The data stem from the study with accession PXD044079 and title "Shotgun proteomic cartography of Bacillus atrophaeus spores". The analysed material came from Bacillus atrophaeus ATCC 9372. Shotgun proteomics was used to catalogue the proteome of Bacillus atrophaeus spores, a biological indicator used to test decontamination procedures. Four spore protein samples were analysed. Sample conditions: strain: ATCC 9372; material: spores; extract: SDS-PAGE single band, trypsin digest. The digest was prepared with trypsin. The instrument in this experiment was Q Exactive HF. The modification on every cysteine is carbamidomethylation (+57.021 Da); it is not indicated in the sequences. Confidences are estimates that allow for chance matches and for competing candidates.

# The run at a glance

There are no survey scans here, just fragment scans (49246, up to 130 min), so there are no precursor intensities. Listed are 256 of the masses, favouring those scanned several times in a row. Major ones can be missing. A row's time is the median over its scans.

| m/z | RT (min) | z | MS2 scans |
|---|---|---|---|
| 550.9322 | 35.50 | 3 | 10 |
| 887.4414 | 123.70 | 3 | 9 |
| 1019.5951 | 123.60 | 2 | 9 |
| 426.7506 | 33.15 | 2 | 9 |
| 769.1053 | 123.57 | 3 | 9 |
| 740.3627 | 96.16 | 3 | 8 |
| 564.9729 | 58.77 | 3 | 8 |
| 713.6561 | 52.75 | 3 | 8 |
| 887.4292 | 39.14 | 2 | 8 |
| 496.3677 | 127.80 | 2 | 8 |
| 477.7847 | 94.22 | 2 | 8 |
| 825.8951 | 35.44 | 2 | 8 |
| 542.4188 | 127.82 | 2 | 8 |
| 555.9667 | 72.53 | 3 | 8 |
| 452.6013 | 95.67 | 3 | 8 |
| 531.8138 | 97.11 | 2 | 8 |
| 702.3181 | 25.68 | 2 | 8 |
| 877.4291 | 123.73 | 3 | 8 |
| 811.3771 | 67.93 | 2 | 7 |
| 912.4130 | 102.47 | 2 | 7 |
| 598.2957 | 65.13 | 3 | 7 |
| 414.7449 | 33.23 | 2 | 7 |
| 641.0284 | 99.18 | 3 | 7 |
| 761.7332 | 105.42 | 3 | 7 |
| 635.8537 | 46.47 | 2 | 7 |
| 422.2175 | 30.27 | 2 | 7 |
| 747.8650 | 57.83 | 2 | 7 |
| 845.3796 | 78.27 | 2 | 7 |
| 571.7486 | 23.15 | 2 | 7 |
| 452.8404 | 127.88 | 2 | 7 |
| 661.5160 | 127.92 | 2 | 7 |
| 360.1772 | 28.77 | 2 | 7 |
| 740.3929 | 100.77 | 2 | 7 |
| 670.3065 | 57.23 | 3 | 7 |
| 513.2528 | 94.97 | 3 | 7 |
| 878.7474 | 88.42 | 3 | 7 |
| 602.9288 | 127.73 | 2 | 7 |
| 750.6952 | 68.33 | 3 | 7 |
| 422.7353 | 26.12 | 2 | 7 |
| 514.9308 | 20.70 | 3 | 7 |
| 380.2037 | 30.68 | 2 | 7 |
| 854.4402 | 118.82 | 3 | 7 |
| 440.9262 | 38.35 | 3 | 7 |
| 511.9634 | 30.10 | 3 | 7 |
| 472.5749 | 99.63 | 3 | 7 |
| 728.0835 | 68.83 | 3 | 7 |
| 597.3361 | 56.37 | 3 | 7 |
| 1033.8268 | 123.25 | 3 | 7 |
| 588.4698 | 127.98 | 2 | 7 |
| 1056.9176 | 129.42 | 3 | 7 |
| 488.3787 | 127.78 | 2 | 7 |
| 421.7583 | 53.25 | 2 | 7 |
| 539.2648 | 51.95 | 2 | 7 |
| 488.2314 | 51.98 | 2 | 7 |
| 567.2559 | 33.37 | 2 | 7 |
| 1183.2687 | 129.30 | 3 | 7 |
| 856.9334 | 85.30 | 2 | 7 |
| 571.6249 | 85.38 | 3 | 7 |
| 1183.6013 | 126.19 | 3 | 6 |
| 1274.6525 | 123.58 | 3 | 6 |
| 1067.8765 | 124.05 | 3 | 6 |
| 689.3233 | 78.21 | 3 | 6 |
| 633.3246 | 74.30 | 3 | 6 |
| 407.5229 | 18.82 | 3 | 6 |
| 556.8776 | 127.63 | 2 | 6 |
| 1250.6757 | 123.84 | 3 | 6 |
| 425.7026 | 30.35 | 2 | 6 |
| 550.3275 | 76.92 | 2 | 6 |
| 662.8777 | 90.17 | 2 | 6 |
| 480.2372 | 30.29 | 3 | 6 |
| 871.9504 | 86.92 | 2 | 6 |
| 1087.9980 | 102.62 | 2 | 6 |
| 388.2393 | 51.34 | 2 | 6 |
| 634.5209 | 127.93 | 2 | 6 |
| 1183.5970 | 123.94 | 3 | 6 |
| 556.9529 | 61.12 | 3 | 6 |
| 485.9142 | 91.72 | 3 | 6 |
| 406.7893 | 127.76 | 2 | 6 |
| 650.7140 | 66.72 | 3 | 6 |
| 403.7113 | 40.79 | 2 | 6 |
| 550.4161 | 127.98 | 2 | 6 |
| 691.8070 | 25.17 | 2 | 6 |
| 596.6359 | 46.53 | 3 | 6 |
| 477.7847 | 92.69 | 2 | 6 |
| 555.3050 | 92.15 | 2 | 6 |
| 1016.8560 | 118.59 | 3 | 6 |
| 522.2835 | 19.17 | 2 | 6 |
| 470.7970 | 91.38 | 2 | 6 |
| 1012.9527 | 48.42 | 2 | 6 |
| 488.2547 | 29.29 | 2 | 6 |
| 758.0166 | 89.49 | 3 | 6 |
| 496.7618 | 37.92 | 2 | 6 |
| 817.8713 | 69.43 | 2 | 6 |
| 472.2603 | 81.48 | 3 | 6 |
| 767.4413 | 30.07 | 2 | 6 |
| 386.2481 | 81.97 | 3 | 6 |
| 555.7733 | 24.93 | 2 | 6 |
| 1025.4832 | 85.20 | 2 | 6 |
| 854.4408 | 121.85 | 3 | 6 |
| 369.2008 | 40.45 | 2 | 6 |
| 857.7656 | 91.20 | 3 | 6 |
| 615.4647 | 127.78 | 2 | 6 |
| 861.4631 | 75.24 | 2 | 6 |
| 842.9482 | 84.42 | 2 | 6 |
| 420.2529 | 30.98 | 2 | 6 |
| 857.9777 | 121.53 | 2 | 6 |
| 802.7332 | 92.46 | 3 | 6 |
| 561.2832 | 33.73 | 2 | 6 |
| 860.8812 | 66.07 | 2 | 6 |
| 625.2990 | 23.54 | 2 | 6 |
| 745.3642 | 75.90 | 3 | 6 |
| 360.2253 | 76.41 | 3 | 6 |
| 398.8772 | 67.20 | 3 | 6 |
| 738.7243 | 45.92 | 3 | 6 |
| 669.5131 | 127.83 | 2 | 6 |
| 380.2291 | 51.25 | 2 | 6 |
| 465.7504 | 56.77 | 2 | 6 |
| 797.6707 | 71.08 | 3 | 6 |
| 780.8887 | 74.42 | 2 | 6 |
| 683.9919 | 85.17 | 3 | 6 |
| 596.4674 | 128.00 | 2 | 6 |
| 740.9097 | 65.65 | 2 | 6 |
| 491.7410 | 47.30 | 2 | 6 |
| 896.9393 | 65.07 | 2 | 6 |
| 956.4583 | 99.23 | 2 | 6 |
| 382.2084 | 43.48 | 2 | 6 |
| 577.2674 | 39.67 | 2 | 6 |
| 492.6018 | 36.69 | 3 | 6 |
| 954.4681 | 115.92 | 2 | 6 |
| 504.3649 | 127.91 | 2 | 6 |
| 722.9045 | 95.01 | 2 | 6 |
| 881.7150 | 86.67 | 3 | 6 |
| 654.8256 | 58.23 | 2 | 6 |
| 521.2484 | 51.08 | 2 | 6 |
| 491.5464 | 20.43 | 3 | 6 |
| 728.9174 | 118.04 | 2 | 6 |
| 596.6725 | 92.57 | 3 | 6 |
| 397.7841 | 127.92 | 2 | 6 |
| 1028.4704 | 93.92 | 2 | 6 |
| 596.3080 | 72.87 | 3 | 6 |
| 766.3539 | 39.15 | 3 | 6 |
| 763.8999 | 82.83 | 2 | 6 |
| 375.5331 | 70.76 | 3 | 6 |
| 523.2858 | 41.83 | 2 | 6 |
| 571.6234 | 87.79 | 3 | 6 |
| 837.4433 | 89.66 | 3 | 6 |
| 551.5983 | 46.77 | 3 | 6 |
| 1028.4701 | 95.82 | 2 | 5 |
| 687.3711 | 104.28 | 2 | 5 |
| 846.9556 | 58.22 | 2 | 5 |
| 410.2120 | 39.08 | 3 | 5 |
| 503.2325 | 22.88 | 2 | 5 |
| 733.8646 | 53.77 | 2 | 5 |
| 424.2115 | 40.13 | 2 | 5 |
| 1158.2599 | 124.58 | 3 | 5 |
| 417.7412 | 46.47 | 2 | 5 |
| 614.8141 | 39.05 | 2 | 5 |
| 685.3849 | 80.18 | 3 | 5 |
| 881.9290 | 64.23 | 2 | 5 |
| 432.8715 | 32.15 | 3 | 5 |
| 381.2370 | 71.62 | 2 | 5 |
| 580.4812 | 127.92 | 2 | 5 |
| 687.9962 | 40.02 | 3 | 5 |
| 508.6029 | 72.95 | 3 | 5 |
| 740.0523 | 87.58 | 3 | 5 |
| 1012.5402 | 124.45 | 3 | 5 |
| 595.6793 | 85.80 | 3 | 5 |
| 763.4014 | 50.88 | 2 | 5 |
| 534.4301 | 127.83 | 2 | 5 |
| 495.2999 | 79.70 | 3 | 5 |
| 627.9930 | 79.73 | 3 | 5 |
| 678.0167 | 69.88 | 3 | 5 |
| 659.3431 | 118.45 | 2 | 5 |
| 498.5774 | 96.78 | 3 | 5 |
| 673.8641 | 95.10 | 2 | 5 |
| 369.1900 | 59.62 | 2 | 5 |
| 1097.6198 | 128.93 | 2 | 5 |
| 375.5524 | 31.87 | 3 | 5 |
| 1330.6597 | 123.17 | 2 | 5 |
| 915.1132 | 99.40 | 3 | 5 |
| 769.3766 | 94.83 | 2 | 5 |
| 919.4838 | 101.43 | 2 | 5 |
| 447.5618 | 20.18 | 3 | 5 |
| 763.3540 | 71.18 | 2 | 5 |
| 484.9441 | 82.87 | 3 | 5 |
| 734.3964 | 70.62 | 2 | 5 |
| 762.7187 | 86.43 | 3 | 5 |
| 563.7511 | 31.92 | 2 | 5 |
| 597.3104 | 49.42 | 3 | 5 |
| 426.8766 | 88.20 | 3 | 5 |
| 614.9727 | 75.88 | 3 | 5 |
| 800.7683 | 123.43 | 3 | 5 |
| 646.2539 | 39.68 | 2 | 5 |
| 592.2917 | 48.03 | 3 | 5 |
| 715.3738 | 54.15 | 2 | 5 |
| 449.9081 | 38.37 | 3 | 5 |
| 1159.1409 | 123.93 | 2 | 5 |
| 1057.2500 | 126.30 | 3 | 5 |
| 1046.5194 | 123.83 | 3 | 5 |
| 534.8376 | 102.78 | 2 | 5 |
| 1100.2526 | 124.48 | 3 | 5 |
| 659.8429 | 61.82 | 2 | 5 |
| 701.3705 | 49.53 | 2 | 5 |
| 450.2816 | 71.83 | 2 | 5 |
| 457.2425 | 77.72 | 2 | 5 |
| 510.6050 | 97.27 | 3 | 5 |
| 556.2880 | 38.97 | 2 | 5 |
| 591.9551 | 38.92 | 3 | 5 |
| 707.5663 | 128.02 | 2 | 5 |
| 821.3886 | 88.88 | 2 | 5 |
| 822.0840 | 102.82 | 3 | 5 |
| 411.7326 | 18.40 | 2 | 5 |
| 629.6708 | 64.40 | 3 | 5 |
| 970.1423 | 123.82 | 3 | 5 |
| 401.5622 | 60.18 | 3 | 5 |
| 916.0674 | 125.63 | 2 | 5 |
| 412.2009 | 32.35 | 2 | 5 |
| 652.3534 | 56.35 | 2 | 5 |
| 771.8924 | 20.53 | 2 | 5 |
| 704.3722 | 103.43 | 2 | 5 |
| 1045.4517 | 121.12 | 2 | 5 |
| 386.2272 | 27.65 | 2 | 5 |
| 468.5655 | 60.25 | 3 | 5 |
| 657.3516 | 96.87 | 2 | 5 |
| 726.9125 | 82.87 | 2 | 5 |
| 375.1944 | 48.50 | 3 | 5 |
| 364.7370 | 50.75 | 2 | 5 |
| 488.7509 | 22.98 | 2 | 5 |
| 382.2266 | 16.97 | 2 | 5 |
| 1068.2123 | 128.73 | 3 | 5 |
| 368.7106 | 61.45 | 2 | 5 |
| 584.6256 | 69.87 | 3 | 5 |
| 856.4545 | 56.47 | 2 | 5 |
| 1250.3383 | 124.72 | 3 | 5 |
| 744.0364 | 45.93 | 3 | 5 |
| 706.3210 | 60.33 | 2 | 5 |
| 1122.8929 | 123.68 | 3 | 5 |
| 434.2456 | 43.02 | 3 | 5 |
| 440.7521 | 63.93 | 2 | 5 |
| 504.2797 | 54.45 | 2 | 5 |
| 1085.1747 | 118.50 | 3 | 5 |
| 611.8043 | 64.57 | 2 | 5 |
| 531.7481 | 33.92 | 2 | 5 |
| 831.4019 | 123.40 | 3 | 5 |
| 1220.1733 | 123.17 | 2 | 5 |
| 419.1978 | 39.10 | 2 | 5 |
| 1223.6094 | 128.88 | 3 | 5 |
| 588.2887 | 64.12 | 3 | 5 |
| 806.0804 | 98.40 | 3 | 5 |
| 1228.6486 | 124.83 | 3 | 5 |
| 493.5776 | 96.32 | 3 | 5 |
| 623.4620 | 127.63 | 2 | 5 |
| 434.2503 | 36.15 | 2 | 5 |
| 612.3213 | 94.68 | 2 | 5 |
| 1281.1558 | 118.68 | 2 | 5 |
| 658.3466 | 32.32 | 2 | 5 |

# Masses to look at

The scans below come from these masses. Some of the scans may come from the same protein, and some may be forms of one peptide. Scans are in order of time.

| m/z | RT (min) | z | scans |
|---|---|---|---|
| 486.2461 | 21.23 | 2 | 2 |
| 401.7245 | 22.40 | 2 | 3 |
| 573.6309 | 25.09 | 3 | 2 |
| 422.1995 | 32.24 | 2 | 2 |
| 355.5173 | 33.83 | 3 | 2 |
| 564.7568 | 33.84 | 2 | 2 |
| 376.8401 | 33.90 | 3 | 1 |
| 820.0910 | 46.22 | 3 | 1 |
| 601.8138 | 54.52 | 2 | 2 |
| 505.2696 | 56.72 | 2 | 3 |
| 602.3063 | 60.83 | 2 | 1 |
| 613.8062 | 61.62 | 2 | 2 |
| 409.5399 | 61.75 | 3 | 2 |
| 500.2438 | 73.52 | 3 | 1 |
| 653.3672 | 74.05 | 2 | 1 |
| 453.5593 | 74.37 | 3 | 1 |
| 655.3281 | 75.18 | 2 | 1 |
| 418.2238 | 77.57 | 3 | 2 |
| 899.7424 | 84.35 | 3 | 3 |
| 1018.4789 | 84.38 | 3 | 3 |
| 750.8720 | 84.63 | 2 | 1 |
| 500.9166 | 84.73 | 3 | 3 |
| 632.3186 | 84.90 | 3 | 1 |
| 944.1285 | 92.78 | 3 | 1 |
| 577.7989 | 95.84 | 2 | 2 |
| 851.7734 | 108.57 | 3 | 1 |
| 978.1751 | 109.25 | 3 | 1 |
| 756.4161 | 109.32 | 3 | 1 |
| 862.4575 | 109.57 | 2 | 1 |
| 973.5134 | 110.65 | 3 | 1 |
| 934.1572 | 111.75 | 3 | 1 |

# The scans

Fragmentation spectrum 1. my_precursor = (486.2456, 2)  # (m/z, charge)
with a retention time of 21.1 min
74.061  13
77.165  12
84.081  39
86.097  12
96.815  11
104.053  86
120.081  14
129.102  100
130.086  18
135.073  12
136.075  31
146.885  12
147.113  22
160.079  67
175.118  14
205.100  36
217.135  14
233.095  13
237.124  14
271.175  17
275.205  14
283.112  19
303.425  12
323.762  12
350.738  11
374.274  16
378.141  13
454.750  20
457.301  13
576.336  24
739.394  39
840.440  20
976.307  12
Possible peptides:
- MTYSDVKK [0.99]
Identified fragments: y1-H2O 129.102, M immonium 104.053, y6 739.394, K-NH3 immonium 84.081, a2 205.100, Y immonium 136.075, y5 576.336, y1 147.113, y7 840.440, y1-NH3 130.086, y3 374.274, y2 275.205, b2 233.095, T immonium 74.061, b3-H2O 378.141

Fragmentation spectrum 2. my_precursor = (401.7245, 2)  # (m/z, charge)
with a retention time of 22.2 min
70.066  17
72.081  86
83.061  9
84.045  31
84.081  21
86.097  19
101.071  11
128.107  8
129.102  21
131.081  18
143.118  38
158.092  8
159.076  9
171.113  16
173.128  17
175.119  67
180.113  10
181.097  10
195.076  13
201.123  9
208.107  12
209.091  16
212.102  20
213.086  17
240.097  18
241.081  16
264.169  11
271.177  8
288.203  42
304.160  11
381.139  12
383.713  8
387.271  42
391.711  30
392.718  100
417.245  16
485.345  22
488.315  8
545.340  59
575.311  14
Possible peptides:
- QEGTVIR [0.99]
Identified fragments: prec-H2O++ 392.718, V immonium 72.081, y1 175.119, y5 545.340, y3 387.271, y2 288.203, E-H2O immonium 84.045, L/I immonium 86.097, int GT-CO 131.081, b2-H2O 240.097, int TV-CO 173.128, b2-NH3 241.081, a1 101.071, y5-H2O++ 264.169, int TV 201.123, int GT 159.076, y1-NH3 158.092, y2-NH3 271.177, y4 488.315

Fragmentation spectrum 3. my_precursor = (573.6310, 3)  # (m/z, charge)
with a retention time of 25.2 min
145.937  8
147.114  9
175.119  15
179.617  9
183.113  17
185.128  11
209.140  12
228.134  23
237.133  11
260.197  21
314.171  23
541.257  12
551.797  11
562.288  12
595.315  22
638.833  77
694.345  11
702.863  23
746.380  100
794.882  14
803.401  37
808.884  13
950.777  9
Possible peptides:
- LNSQSSGSRQEGTVIR [0.90]
Identified fragments: y14++ 746.380, y12++ 638.833, y15++ 803.401, b2 228.134, y13++ 702.863, y11++ 595.315, y1 175.119, y15-NH3++ 794.882, y13-NH3++ 694.345, y10++ 551.797

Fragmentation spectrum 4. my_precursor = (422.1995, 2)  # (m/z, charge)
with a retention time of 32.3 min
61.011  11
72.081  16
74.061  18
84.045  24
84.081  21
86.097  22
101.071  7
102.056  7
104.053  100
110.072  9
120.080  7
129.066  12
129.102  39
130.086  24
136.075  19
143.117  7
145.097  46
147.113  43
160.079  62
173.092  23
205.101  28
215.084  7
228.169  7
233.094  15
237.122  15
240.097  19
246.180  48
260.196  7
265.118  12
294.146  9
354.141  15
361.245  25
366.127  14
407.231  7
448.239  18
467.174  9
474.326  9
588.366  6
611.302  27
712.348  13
Relative to scan 1, the neutral mass is about 128.09 Da lighter. The peaks in common include that scan's b2 and y1. Shifted by that mass: scan 1's y3 to 246.180 (y2 here), y5 to 448.239 (y4 here), y6 to 611.302 (y5 here), y7 to 712.348 (y6 here).
Possible peptides:
- MTYSDVK [0.99]
Identified fragments: M immonium 104.053, y2 246.180, y1 147.113, y1-H2O 129.102, a2 205.101, y5 611.302, y1-NH3 130.086, K-NH3 immonium 84.081, Y immonium 136.075, y4 448.239, T immonium 74.061, V immonium 72.081, b2 233.094, int TY-CO 237.122, int YSD 366.127, y6 712.348, int TY 265.118, int TYSD 467.174, b2-H2O 215.084, y2-H2O 228.169

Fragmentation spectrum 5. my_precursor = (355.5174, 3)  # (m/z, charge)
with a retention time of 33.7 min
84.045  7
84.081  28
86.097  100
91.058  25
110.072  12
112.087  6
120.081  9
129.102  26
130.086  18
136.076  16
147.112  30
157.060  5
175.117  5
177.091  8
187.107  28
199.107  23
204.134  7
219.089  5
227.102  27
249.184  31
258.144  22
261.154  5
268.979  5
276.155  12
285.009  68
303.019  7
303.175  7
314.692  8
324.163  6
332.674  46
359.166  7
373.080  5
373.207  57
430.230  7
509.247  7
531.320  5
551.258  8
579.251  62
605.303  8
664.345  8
Possible peptides:
- SDRYGLPEK [0.99]
Identified fragments: L/I immonium 86.097, b5 579.251, y3 373.207, y1 147.112, y3++ 187.107, K-NH3 immonium 84.081, int PE 227.102, y1-H2O 129.102, int PE-CO 199.107, y2-H2O 258.144, y1-NH3 130.086, Y immonium 136.076, y2 276.155, a5 551.258, b3 359.166, E-H2O immonium 84.045, R-NH3 immonium 112.087

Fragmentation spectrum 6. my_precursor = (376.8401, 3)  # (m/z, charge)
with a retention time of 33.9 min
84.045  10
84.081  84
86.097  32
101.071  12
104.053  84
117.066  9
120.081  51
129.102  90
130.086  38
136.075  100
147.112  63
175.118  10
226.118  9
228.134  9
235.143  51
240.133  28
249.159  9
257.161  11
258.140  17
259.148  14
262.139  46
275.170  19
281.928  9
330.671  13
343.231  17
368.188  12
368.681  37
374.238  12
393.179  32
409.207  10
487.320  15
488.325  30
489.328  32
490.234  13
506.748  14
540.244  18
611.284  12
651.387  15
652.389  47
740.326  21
Possible peptides:
- MEKEAFMDK [0.99]
Identified fragments: y1-H2O 129.102, M immonium 104.053, K-NH3 immonium 84.081, y1 147.112, F immonium 120.081, y2 262.139, y1-NH3 130.086, y3 393.179, y6 740.326, y4 540.244, y8-H2O++ 490.234, y5 611.284, E-H2O immonium 84.045

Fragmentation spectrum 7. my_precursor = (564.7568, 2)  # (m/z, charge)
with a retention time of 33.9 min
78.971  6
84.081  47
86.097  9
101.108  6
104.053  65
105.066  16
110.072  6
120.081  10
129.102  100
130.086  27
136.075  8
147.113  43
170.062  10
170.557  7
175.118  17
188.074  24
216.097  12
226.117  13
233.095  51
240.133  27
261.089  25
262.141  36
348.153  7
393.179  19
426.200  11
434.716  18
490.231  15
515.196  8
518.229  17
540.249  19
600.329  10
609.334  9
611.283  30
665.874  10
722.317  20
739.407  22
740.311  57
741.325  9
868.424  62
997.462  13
The same neutral mass as scan 6, at another charge and at about the same time. Recurring here: that scan's y1, y2, y3, y4 and y5.
Possible peptides:
- MEKEAFMDK [0.99]
Identified fragments: y1-H2O 129.102, M immonium 104.053, y7 868.424, a2 233.095, K-NH3 immonium 84.081, y1 147.113, y2 262.141, y5 611.283, y1-NH3 130.086, b2 261.089, y6-H2O 722.317, y3 393.179, y4 540.249, y7++ 434.716, b4 518.229, y8-H2O++ 490.231, y8 997.462, y7-NH3++ 426.200, F immonium 120.081, int EAF 348.153, K immonium 101.108

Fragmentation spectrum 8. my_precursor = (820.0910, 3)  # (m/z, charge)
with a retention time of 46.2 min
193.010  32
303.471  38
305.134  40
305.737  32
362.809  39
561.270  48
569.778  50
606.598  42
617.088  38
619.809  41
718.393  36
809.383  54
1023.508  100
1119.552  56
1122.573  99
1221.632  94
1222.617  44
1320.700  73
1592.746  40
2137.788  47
Possible peptides:
- HANHGAVEGHKVVVTLTSYPEGR [0.60]
- other [0.40]
Identified fragments: y9 1023.508, y10 1122.573, y11 1221.632, y12 1320.700, y7 809.383, b11++ 569.778, b11-NH3++ 561.270, b3-H2O 305.134, b14++ 718.393

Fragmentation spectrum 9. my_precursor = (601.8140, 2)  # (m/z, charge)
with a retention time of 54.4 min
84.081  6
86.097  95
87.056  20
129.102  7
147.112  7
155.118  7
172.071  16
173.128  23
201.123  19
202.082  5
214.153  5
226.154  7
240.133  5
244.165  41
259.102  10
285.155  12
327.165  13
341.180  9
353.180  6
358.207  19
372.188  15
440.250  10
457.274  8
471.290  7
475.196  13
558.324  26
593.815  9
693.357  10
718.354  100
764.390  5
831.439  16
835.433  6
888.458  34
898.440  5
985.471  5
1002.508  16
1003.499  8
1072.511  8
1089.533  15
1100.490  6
Possible peptides:
- LSNGICSLNPK [0.99]
Identified fragments: y6 718.354, L/I immonium 86.097, y2 244.165, y8 888.458, y5 558.324, a2 173.128, N immonium 87.056, y3 358.207, b2 201.123, y9 1002.508, y7 831.439, int NG 172.071, y10 1089.533, b4 372.188, int CSLN 475.196, int NGI 285.155, int SNG 259.102, y3-NH3 341.180, y10-NH3 1072.511, y1 147.112, y2-H2O 226.154, y1-H2O 129.102, y4 471.290, K-NH3 immonium 84.081, int SN 202.082, y9-NH3 985.471

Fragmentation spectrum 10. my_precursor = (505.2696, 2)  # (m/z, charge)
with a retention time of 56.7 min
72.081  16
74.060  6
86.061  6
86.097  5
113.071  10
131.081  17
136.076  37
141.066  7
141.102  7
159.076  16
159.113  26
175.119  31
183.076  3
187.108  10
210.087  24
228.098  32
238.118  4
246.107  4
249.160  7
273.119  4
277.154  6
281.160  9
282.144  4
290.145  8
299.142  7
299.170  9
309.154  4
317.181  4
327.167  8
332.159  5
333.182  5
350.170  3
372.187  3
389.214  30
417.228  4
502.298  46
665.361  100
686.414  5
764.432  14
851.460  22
Possible peptides:
- GTSVYLVDR [0.99]
Identified fragments: y5 665.361, y4 502.298, Y immonium 136.076, b3-H2O 228.098, y1 175.119, y3 389.214, int SV-CO 159.113, y7 851.460, a2 131.081, V immonium 72.081, b2 159.076, y6 764.432, int SV 187.108, b4-H2O 327.167, y2 290.145, int YL-CO 249.160, b2-H2O 141.066, T immonium 74.060, int YL 277.154, int SVY-H2O 332.159, L/I immonium 86.097, y5++ 333.182, b3 246.107, y7-H2O++ 417.228, y2-NH3 273.119, y3-NH3 372.187, int SVY 350.170

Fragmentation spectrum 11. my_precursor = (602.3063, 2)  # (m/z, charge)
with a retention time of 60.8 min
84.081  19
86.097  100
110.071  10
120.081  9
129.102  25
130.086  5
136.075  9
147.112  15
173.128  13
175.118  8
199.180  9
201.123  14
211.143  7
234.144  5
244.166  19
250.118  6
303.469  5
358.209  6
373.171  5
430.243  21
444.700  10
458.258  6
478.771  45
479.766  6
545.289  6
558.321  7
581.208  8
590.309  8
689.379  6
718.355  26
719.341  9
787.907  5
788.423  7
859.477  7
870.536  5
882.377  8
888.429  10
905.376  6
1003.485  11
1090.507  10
Against scan 9, the neutral mass is about 0.98 Da heavier. Shared peaks include that scan's b2, y1, y2, y3, y5 and y6. Moved by the same mass: that scan's b4 to 373.171, y9 to 1003.485, y10 to 1090.507.
Possible peptides:
- LSN(deam)GICSLNPK [0.98]
Identified fragments: L/I immonium 86.097, y6 718.355, y1-H2O 129.102, K-NH3 immonium 84.081, y2 244.166, y1 147.112, b2 201.123, a2 173.128, y9 1003.485, y10 1090.507, y5 558.321, y3 358.209, y1-NH3 130.086, b4 373.171

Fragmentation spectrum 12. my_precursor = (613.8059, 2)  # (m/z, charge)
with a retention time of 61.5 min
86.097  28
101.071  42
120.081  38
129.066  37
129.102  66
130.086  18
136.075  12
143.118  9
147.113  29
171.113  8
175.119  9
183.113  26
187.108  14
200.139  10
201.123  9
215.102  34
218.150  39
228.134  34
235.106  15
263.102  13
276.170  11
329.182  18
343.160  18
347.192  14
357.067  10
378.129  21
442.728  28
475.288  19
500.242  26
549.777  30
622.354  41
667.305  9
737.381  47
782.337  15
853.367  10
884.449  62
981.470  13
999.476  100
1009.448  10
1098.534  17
Possible peptides:
- GAVDFDFKEAK [0.99]
Identified fragments: y8 999.476, y1-H2O 129.102, y7 884.449, y6 737.381, a2 101.071, y5 622.354, y2 218.150, F immonium 120.081, b2 129.066, int VD 215.102, b3 228.134, y9++ 549.777, y1 147.113, y7++ 442.728, y8++ 500.242, int DFD 378.129, y4 475.288, b4 343.160, y1-NH3 130.086, y3-H2O 329.182, y9 1098.534, int DF-CO 235.106, y3 347.192, int VD-CO 187.108, int DF 263.102, y8-H2O 981.470, int FK 276.170, a3 200.139, y2-NH3 201.123, int AV-CO 143.118, int AV 171.113

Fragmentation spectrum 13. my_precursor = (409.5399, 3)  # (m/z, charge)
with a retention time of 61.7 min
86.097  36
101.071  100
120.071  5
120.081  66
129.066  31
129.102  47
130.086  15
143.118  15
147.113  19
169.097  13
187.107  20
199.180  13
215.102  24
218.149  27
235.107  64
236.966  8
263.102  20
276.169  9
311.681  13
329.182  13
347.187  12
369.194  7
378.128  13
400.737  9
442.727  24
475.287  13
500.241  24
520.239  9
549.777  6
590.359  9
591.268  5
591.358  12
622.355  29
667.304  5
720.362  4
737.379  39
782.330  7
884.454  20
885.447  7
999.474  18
The same neutral mass as scan 12, at another charge and at about the same time. The peaks in common include scan 12's y4, y5, y6, y7, y7++, y8, y8++ and y9++.
Possible peptides:
- GAVDFDFKEAK [0.99]
Identified fragments: a2 101.071, F immonium 120.081, int DF-CO 235.107, y1-H2O 129.102, y6 737.379, b2 129.066, y5 622.355, y2 218.149, int VD 215.102, y8++ 500.241, y7++ 442.727, int DF 263.102, y7 884.454, int VD-CO 187.107, y1 147.113, y8 999.474, y1-NH3 130.086, y4 475.287, int DFD 378.128, y3-H2O 329.182, y5++ 311.681, y3 347.187, int FK 276.169, int DFKE 520.239, y6++ 369.194, y9++ 549.777, y6-NH3 720.362

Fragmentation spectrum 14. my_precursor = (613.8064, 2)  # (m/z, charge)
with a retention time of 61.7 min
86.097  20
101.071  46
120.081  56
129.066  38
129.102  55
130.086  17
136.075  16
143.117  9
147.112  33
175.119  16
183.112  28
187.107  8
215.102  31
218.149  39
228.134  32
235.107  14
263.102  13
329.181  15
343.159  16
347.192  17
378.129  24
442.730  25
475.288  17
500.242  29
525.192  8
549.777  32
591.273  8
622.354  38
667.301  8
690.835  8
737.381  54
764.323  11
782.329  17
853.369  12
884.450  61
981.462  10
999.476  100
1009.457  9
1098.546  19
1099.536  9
The same neutral mass as scan 13, in a different charge state and at about the same time. Shared peaks include scan 13's y4, y5, y6, y7, y7++, y8, y8++ and y9++.
Possible peptides:
- GAVDFDFKEAK [0.99]
Identified fragments: y8 999.476, y7 884.450, F immonium 120.081, y1-H2O 129.102, y6 737.381, a2 101.071, y2 218.149, y5 622.354, b2 129.066, y1 147.112, b3 228.134, y9++ 549.777, int VD 215.102, y8++ 500.242, y7++ 442.730, int DFD 378.129, y9 1098.546, y1-NH3 130.086, y4 475.288, y3 347.192, b4 343.159, y3-H2O 329.181, int DF-CO 235.107, int DF 263.102, y8-H2O 981.462, b9 1009.457, int VD-CO 187.107

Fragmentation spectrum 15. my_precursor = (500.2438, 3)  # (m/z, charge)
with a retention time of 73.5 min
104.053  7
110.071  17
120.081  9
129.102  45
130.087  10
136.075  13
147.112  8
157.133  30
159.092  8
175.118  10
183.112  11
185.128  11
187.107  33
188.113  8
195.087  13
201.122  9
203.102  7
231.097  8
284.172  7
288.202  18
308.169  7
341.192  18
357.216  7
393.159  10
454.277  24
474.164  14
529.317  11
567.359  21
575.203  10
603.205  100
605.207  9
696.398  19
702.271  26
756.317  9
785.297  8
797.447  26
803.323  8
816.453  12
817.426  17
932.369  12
Possible peptides:
- M(ox)SAE(-h2o)GEVTEILGHK [0.35]
- M(ox)SAEGE(-h2o)VTEILGHK [0.30]
- M(ox)S(-h2o)AEGEVTEILGHK [0.25]
The site of the modification is ambiguous.
Identified fragments (best match): b6 603.205, y1-H2O 129.102, b7 702.271, y7 797.447, y4 454.277, y5 567.359, y6 696.398, y3 341.192, H immonium 110.071, b5 474.164, int GH 195.087, b9 932.369, int VT-H2O 183.112, y1-NH3 130.087, int VT 201.122, y1 147.112, int TE 231.097, b8 803.323, y2 284.172, int TE-CO 203.102, int LGH 308.169, M immonium 104.053

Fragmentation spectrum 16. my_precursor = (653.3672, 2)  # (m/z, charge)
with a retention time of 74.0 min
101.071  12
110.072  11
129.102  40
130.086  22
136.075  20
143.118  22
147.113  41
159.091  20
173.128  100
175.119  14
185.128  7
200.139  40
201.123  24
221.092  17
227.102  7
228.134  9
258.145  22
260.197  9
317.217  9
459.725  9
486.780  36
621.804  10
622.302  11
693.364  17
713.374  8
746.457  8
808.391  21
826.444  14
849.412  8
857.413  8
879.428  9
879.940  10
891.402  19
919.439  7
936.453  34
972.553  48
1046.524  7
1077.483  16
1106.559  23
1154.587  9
Possible peptides:
- YGLPEKMNLIK [0.99]
Identified fragments: y8 972.553, y1 147.113, y1-H2O 129.102, y8++ 486.780, y1-NH3 130.086, Y immonium 136.075, b2 221.092, y2 260.197, y6 746.457, b9 1046.524

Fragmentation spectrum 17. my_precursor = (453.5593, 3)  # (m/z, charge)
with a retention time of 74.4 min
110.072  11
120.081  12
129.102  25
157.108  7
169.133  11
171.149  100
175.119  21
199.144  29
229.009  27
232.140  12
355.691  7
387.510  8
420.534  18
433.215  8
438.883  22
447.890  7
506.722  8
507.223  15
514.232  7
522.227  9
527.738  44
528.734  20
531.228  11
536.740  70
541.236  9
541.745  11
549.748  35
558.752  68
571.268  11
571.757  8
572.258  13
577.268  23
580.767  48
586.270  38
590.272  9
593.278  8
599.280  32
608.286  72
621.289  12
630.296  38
Possible peptides:
- VVVTLTSYPEGR plus a calcium ion in place of two protons (+37.947 Da), site not determined [0.30]
- other [0.70]
Identified fragments: a2 171.149, y10++ 580.767, y11++ 630.296, b2 199.144, y1 175.119, y11+++ 420.534, y10-NH3++ 572.258, y11-H2O++ 621.289, y2 232.140, y9++ 531.228, y9-H2O++ 522.227, y10+++ 387.510, y10-H2O++ 571.757, y1-H2O 157.108

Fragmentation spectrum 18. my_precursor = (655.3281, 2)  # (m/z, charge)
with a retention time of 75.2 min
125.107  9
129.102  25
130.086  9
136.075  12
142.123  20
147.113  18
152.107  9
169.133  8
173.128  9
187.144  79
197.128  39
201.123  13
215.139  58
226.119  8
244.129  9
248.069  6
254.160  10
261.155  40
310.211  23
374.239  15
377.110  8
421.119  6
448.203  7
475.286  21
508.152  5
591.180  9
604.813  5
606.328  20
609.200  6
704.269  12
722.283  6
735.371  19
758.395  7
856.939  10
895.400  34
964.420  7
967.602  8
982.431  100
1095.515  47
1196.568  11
Possible peptides:
- LTLSCEMTINK [0.99]
Identified fragments: y8 982.431, a2 187.144, b2 215.139, y9 1095.515, y2 261.155, b2-H2O 197.128, y7 895.400, y1-H2O 129.102, b3-H2O 310.211, y4 475.286, y5 606.328, y6 735.371, y1 147.113, y3 374.239, int LS 201.123, y10 1196.568, y1-NH3 130.086, y2-NH3 244.129, int LS-CO 173.128, int SCE 377.110, y7++ 448.203, y8-H2O 964.420, int SC 248.069, int CEM 421.119, int SCEM 508.152

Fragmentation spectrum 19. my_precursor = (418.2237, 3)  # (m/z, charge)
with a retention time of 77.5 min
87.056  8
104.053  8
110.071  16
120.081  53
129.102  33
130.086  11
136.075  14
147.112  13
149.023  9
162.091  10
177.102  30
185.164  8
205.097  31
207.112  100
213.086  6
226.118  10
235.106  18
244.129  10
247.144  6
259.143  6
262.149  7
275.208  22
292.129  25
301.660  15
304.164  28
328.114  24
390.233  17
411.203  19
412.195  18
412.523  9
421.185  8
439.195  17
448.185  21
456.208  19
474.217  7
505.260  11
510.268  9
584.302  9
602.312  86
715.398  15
Possible peptides:
- SFGFVIPDDKK [0.99]
Identified fragments: a2 207.112, y5 602.312, F immonium 120.081, y1-H2O 129.102, int FG 205.097, int FG-CO 177.102, int GFV 304.164, b3 292.129, int PDD 328.114, y2 275.208, int PDDK 456.208, a4 411.203, b2 235.106, b4 439.195, y3 390.233, y5++ 301.660, y6 715.398, y1 147.112, y4 505.260, y1-NH3 130.086, y4-H2O++ 244.129, y5-H2O 584.302, b4-H2O 421.185, int PD 213.086, int FV 247.144

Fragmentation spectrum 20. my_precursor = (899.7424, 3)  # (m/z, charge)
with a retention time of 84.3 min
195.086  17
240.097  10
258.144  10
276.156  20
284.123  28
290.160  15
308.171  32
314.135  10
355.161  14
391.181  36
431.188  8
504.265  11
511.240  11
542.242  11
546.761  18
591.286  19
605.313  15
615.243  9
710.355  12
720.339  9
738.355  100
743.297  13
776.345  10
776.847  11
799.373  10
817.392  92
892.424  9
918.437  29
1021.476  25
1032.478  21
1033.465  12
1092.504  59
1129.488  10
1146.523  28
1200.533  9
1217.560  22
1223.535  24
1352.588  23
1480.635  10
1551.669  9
Possible peptides:
- HGLPGEFPGEAMEQANNTPDTIDEK [0.99]
Identified fragments: b7 738.355, y7 817.392, b11 1092.504, y3 391.181, b3 308.171, y8 918.437, y10 1146.523, int PGE 284.123, b10 1021.476, b12 1223.535, b13 1352.588, y11 1217.560, y9 1032.478, y2 276.156, b6 591.286, b11++ 546.761, b2 195.086, y5 605.313, b3-H2O 290.160, int PGEA 355.161, a7 710.355, int PDTID 542.242, y4 504.265, b15++ 13C 776.847, b10++ 511.240, y2-H2O 258.144, b15++ 776.345, y7-H2O 799.373, y10-NH3 1129.488, b14 1480.635, int TPD 314.135, y11-NH3 1200.533, b9 892.424, y6 720.339, b15 1551.669, int PGEAME 615.243, int PGEF 431.188

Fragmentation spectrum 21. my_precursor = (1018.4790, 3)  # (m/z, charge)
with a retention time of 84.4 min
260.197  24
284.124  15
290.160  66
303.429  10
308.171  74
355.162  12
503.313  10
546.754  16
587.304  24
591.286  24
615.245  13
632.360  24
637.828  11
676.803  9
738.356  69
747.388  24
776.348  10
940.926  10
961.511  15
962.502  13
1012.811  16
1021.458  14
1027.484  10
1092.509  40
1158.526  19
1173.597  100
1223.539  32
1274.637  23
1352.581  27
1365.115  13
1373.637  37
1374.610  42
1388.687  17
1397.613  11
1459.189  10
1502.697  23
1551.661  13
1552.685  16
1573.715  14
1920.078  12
Compared with scan 20, the neutral mass is about 356.21 Da heavier. Recurring here: scan 20's b7, b10, b11, b11++, b12, b13, b15 and b15++. Shifted by that mass: that scan's y2 to 632.360 (y5 here), y3 to 747.388 (y6 here), y5 to 961.511 (y8 here), y7 to 1173.597 (y10 here), y8 to 1274.637 (y11 here).
Possible peptides:
- HGLPGEFPGEAMEQANNTPDTIDEKDLK [0.99]
Identified fragments: y10 1173.597, b3 308.171, b7 738.356, b3-H2O 290.160, b11 1092.509, y25++ 1373.637, b12 1223.539, b13 1352.581, y5 632.360, y10++ 587.304, y2 260.197, y6 747.388, b6 591.286, y11 1274.637, y21++ 1158.526, y12 1388.687, b11++ 546.754, prec-NH3+++ 1012.811, y8 961.511, int PGE 284.124, b10 1021.458, int PGEAME 615.245, b15 1551.661, y25-NH3++ 1365.115, int PGEA 355.162, b26++ 1397.613, y11++ 637.828, b18++ 940.926, y4 503.313, b15++ 776.348, b13++ 676.803

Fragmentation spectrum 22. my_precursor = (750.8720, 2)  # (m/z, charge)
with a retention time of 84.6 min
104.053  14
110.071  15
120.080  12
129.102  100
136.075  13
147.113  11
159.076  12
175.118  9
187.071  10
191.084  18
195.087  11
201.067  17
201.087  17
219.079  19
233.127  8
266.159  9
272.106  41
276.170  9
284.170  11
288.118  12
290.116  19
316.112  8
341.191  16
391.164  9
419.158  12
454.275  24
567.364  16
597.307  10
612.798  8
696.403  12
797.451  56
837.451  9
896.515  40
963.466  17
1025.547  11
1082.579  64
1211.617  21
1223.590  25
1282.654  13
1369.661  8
Possible peptides:
- MSAEGEVTEILGHK [0.99]
Identified fragments: y1-H2O 129.102, y10 1082.579, y7 797.451, b3-H2O 272.106, y8 896.515, y4 454.275, y11 1211.617, b2 219.079, b3 290.116, a2 191.084, b2-H2O 201.067, int AE 201.087, y3 341.191, y5 567.364, H immonium 110.071, M immonium 104.053, y12 1282.654, int SAE 288.118, y6 696.403, int SA 159.076, b4 419.158, y1 147.113, int GH 195.087, y9 1025.547, y2 284.170, int EG 187.071, y11-H2O++ 597.307, a4 391.164, y2-H2O 266.159, int EGE 316.112

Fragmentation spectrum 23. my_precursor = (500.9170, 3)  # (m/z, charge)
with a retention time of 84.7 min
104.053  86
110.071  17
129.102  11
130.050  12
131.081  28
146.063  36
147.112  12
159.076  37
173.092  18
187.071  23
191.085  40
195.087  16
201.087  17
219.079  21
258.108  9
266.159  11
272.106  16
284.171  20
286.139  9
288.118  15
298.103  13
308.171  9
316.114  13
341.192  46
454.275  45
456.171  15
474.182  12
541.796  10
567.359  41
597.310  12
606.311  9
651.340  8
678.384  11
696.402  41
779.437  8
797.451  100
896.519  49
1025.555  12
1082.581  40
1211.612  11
Same neutral mass as scan 22, in a different charge state and at about the same time. Recurring here: that scan's y4, y5, y6, y7, y8, y9, y10 and y11.
Possible peptides:
- MSAEGEVTEILGHK [0.99]
Identified fragments: y7 797.451, M immonium 104.053, y8 896.519, y3 341.192, y4 454.275, y6 696.402, y5 567.359, y10 1082.581, a2 191.085, int SA 159.076, int SA-CO 131.081, int EG 187.071, b2 219.079, y2 284.171, int AE-CO 173.092, int AE 201.087, H immonium 110.071, b3-H2O 272.106, int GH 195.087, int SAE 288.118, int EGE 316.114, int EGE-H2O 298.103, y1 147.112, y11-H2O++ 597.310, y9 1025.555, y1-H2O 129.102, y2-H2O 266.159, y6-H2O 678.384, y11 1211.612, y10++ 541.796, int AEG 258.108, y11++ 606.311, int GEV 286.139, int LGH 308.171, y7-H2O 779.437

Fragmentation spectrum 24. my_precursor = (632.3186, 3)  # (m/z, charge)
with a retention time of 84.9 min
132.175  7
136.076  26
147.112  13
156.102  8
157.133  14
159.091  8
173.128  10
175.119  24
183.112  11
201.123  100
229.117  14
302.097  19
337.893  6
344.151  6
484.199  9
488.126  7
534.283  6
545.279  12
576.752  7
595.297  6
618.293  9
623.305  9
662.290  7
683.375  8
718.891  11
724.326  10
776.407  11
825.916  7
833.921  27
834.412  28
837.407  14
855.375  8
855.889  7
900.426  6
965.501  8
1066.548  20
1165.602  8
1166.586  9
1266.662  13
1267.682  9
Possible peptides:
- DLDDAVTVTKLENGNYK [0.99]
Identified fragments: a2 201.123, y15++ 833.921, Y immonium 136.076, y9 1066.548, int DDA 302.097, y7 837.407, b2 229.117, y11 1266.662, y1 147.112, y14++ 776.407, y13++ 718.891, y6 724.326, y8 965.501, y12++ 683.375, y10 1165.602, b3 344.151

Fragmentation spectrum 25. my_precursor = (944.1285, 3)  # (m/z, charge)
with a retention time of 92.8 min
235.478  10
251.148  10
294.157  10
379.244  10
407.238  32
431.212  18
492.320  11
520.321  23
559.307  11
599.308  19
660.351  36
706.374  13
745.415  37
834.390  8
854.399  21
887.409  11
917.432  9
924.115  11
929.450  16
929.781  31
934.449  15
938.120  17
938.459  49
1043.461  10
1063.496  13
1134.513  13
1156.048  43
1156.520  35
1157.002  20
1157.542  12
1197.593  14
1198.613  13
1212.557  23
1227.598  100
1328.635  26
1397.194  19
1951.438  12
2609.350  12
Possible peptides:
- LGVHIADVSHYVTENSPIDKEALER + a calcium ion in place of two protons (+37.947 Da) (site open) [0.40]
- other [0.60]
Identified fragments: prec-NH3+++ 938.459, y20++ 1156.048, y6 745.415, b4 407.238, b24++ 1328.635, b5 520.321, y21++ 1212.557, y22+++ 854.399, y5-H2O 599.308, prec-H2O+++ 938.120, b19++ 1043.461, a4 379.244, int GVH 294.157

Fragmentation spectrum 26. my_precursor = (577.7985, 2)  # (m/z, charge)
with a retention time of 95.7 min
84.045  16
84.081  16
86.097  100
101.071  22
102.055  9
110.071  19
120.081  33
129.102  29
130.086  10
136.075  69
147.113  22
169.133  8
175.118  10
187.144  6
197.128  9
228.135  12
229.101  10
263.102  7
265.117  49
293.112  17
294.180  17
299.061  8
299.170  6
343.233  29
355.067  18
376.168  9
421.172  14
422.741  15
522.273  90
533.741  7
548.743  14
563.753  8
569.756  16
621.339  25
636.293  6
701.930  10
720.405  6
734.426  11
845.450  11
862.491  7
Possible peptides:
- YEQLVPMFK [0.99]
Identified fragments: L/I immonium 86.097, y4 522.273, Y immonium 136.075, a2 265.117, F immonium 120.081, y1-H2O 129.102, y5 621.339, Q immonium 101.071, y1 147.113, b2 293.112, y2 294.180, E-H2O immonium 84.045, K-NH3 immonium 84.081, b3 421.172, y7-NH3 845.450, y6 734.426, int PM 229.101, y1-NH3 130.086, int PMF 376.168, int VP 197.128, E immonium 102.055, int VP-CO 169.133, y7 862.491

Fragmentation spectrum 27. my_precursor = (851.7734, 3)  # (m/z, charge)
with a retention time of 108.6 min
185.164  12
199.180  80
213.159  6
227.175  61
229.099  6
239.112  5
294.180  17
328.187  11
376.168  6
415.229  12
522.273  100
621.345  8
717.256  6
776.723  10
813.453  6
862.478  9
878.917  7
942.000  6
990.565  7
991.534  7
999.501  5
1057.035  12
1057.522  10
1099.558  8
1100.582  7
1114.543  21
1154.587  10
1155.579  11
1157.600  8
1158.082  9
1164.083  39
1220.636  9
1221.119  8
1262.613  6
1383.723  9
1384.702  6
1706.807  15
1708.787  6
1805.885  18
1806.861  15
Against scan 26, the neutral mass is about 1398.72 Da heavier. The peaks in common include that scan's y2, y4, y5 and y7.
Possible peptides:
- ILVDDDEELKTKYEQLVPMFK [0.99]
Identified fragments: y4 522.273, a2 199.180, b2 227.175, y19++ 1164.083, y18++ 1114.543, y2 294.180, int LV-CO 185.164, y17++ 1057.035, y19-NH3++ 1155.579, int LVD 328.187, y9 1154.587, y11 1383.723, y20++ 1220.636, y7 862.478, y5 621.345, y8 991.534, int LV 213.159, int PM 229.099, y15++ 942.000, int PMF 376.168, y16++ 999.501

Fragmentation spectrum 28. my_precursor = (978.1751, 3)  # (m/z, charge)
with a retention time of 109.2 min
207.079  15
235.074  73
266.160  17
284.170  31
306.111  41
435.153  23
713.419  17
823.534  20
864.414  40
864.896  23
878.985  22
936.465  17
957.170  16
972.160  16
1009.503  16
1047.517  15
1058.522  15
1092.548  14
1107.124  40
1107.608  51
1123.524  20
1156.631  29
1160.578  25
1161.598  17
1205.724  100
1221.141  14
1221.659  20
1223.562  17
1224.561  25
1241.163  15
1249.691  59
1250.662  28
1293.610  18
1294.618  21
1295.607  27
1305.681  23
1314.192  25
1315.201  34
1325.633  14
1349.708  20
Possible peptides:
- M(ox)SAEGEVTEILGHKNDPGIDILSIIHK [0.90]
Identified fragments: y11 1205.724, b2 235.074, y23++ 1249.691, b3 306.111, b16++ 864.414, y20++ 1107.124, y2 284.170, y21++ 1156.631, y24++ 1314.192, b4 435.153, y24-NH3++ 1305.681, y16++ 878.985, y25++ 1349.708, y7 823.534, y2-H2O 266.160, prec-H2O+++ 972.160, y23-NH3++ 1241.163, a2 207.079

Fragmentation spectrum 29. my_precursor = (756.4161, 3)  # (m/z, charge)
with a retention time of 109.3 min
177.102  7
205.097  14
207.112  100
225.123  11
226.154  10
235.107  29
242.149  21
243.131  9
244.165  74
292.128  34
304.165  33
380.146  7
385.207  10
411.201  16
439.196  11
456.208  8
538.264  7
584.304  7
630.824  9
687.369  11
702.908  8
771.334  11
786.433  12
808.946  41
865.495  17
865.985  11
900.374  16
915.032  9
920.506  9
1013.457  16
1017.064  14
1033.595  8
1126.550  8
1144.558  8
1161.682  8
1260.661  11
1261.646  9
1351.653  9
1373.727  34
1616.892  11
Compared with scan 19, this peptide measures about 1014.58 Da heavier. Shared peaks include scan 19's b2, b3 and b4. Moved by the same mass, divided by the ion's charge: scan 19's y1 to 1161.682 (y10 here), y5 to 1616.892 (y14 here), y5++ to 808.946 (y14++ here).
Possible peptides:
- SFGFVIPDDKKITSDIFIPK [0.99]
Identified fragments: a2 207.112, y2 244.165, y14++ 808.946, b3 292.128, int GFV 304.165, b2 235.107, y15++ 865.495, a4 411.201, int FG 205.097, y18++ 1017.064, y14 1616.892, b4 439.196, y2-H2O 226.154, y8 920.506, int PDDK 456.208, y10 1161.682, y9 1033.595, y12++ 702.908, int PDDKK 584.304, int FG-CO 177.102, b5 538.264

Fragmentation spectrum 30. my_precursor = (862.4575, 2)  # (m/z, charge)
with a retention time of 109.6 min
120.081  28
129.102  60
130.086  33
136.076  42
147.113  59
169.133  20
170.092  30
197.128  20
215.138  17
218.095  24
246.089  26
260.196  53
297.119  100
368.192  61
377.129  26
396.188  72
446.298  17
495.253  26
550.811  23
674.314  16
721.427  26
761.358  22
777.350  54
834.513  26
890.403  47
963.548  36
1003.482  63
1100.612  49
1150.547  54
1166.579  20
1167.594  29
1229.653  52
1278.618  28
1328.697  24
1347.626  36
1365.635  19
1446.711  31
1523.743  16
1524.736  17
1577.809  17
Possible peptides:
- (pyro)-QGQVVEHEIFQSVIK [0.99]
Identified fragments: b3 297.119, b4 396.188, b9 1003.482, a4 368.192, y1-H2O 129.102, y1 147.113, b10 1150.547, y2 260.196, y10 1229.653, y9 1100.612, b8 890.403, b12-H2O 1347.626, y8 963.548, y1-NH3 130.086, b13-H2O 1446.711, b11 1278.618, F immonium 120.081, y6 721.427, b5 495.253, y7 834.513, y11 1328.697, y9++ 550.811, b7 761.358, b12 1365.635, b14 1577.809, y4 446.298, b12-H2O++ 674.314

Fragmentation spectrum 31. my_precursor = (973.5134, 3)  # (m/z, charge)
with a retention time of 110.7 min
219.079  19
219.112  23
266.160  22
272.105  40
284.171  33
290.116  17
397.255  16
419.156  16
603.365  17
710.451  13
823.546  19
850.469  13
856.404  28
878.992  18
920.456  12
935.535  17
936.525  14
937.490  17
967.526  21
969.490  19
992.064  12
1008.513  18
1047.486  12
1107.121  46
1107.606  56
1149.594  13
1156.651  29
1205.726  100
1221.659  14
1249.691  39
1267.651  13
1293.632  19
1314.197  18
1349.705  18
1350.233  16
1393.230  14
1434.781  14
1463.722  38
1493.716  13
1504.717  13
Possible peptides:
- MSAEGEVTEILGHKNDPGIDILSIIHK via the M+2 peak [0.99]
Identified fragments: y11 1205.726, y20++ 1107.121, b3-H2O 272.105, y23++ 1249.691, y2 284.171, y21++ 1156.651, b16++ 856.404, y2-H2O 266.160, y7 823.546, b2 219.079, y16++ 878.992, y25++ 1349.705, y24++ 1314.197, b3 290.116, y11++ 603.365, y17++ 935.535, y3 397.255, b4 419.156, y26++ 1393.230, y13 1434.781, y15++ 850.469, y6 710.451, b10 1047.486, y18++ 992.064

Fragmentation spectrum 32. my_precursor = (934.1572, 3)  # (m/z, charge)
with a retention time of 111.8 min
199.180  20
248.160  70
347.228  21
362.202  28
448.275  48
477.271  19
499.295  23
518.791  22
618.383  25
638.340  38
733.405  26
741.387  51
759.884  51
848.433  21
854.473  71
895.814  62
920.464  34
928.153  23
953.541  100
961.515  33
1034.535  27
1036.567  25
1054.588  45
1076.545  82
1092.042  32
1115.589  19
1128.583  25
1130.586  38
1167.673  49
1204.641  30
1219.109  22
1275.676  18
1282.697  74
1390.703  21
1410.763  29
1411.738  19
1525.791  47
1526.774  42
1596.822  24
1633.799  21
Possible peptides:
- DLRDQIIVTIDGADAKDLDDAVTVTK [0.99]
Identified fragments: b8 953.541, y10 1076.545, b11 1282.697, b7 854.473, y2 248.160, y25+++ 895.814, b6 741.387, y15++ 759.884, b10 1167.673, y4 448.275, b14 1525.791, b9 1054.588, y12++ 638.340, b17++ 920.464, y9 961.515, b20++ 1092.042, y11 1204.641, b13 1410.763, b19++ 1034.535, y7 733.405, y6 618.383, b9-H2O 1036.567, b15 1596.822, prec-H2O+++ 928.153, b23-NH3++ 1219.109, b9-H2O++ 518.791, y16 1633.799, y13 1390.703, y3 347.228, y8 848.433, b8++ 477.271, y12 1275.676

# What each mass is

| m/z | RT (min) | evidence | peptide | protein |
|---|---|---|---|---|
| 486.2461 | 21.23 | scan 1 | MTYSDVKK | rnr |
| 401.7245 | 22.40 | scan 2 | QEGTVIR | rnr |
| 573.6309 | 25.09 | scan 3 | LNSQSSGSRQEGTVIR | rnr |
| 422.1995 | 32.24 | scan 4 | MTYSDVK | rnr |
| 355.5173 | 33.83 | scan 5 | SDRYGLPEK | rnr |
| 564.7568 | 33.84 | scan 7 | MEKEAFMDK | rnr |
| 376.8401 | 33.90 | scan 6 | MEKEAFMDK | rnr |
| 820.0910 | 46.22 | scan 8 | HANHGAVEGHKVVVTLTSYPEGR (uncertain) | rnr, if the peptide is right |
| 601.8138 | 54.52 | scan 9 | LSNGICSLNPK | rnr |
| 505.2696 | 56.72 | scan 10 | GTSVYLVDR | rnr |
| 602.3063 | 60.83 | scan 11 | LSN(deam)GICSLNPK | rnr |
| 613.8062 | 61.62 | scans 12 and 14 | GAVDFDFKEAK | rnr |
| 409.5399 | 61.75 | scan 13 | GAVDFDFKEAK | rnr |
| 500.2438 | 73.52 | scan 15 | M(ox)SAE(-h2o)GEVTEILGHK (site uncertain) | rnr |
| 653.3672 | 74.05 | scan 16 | YGLPEKMNLIK | rnr |
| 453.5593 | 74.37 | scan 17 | VVVTLTSYPEGR and a calcium ion in place of two protons (+37.947 Da), position not fixed by the fragments (only a guess) | rnr, if the peptide is right |
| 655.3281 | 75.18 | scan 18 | LTLSCEMTINK | rnr |
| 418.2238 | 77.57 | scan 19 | SFGFVIPDDKK | rnr |
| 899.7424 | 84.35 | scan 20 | HGLPGEFPGEAMEQANNTPDTIDEK | rnr |
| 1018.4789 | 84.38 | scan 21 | HGLPGEFPGEAMEQANNTPDTIDEKDLK | rnr |
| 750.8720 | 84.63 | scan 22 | MSAEGEVTEILGHK | rnr |
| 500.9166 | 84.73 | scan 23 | MSAEGEVTEILGHK | rnr |
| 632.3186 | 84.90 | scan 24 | DLDDAVTVTKLENGNYK | rnr |
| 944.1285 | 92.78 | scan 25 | LGVHIADVSHYVTENSPIDKEALER and a calcium ion in place of two protons (+37.947 Da), position not fixed by the fragments (only a guess) | rnr, if the peptide is right |
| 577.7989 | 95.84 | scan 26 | YEQLVPMFK | rnr |
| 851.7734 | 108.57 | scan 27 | ILVDDDEELKTKYEQLVPMFK | rnr |
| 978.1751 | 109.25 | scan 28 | M(ox)SAEGEVTEILGHKNDPGIDILSIIHK | rnr |
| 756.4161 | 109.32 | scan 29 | SFGFVIPDDKKITSDIFIPK | rnr |
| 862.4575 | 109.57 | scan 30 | (pyro)-QGQVVEHEIFQSVIK | rnr |
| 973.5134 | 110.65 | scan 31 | MSAEGEVTEILGHKNDPGIDILSIIHK via the M+2 peak | rnr |
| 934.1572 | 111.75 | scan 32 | DLRDQIIVTIDGADAKDLDDAVTVTK | rnr |

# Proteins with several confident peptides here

- Scans 1, 2, 3, 4, 5, 6, 7, 9, 10, 11, 12, 13, 14, 15, 16, 18, 19, 20, 21, 22, 23, 24, 26, 27, 28, 29, 30, 31 and 32: 22 peptides of Ribonuclease R (rnr, A0ABM5M0Y5). These scans cover residues 1-9, 60-73, 116-131, 149-168, 192-246, 250-282, 308-316, 325-335, 339-364, 369-397 and 414-424 of its 779 residues. Scans 8, 17 and 25 may belong here too.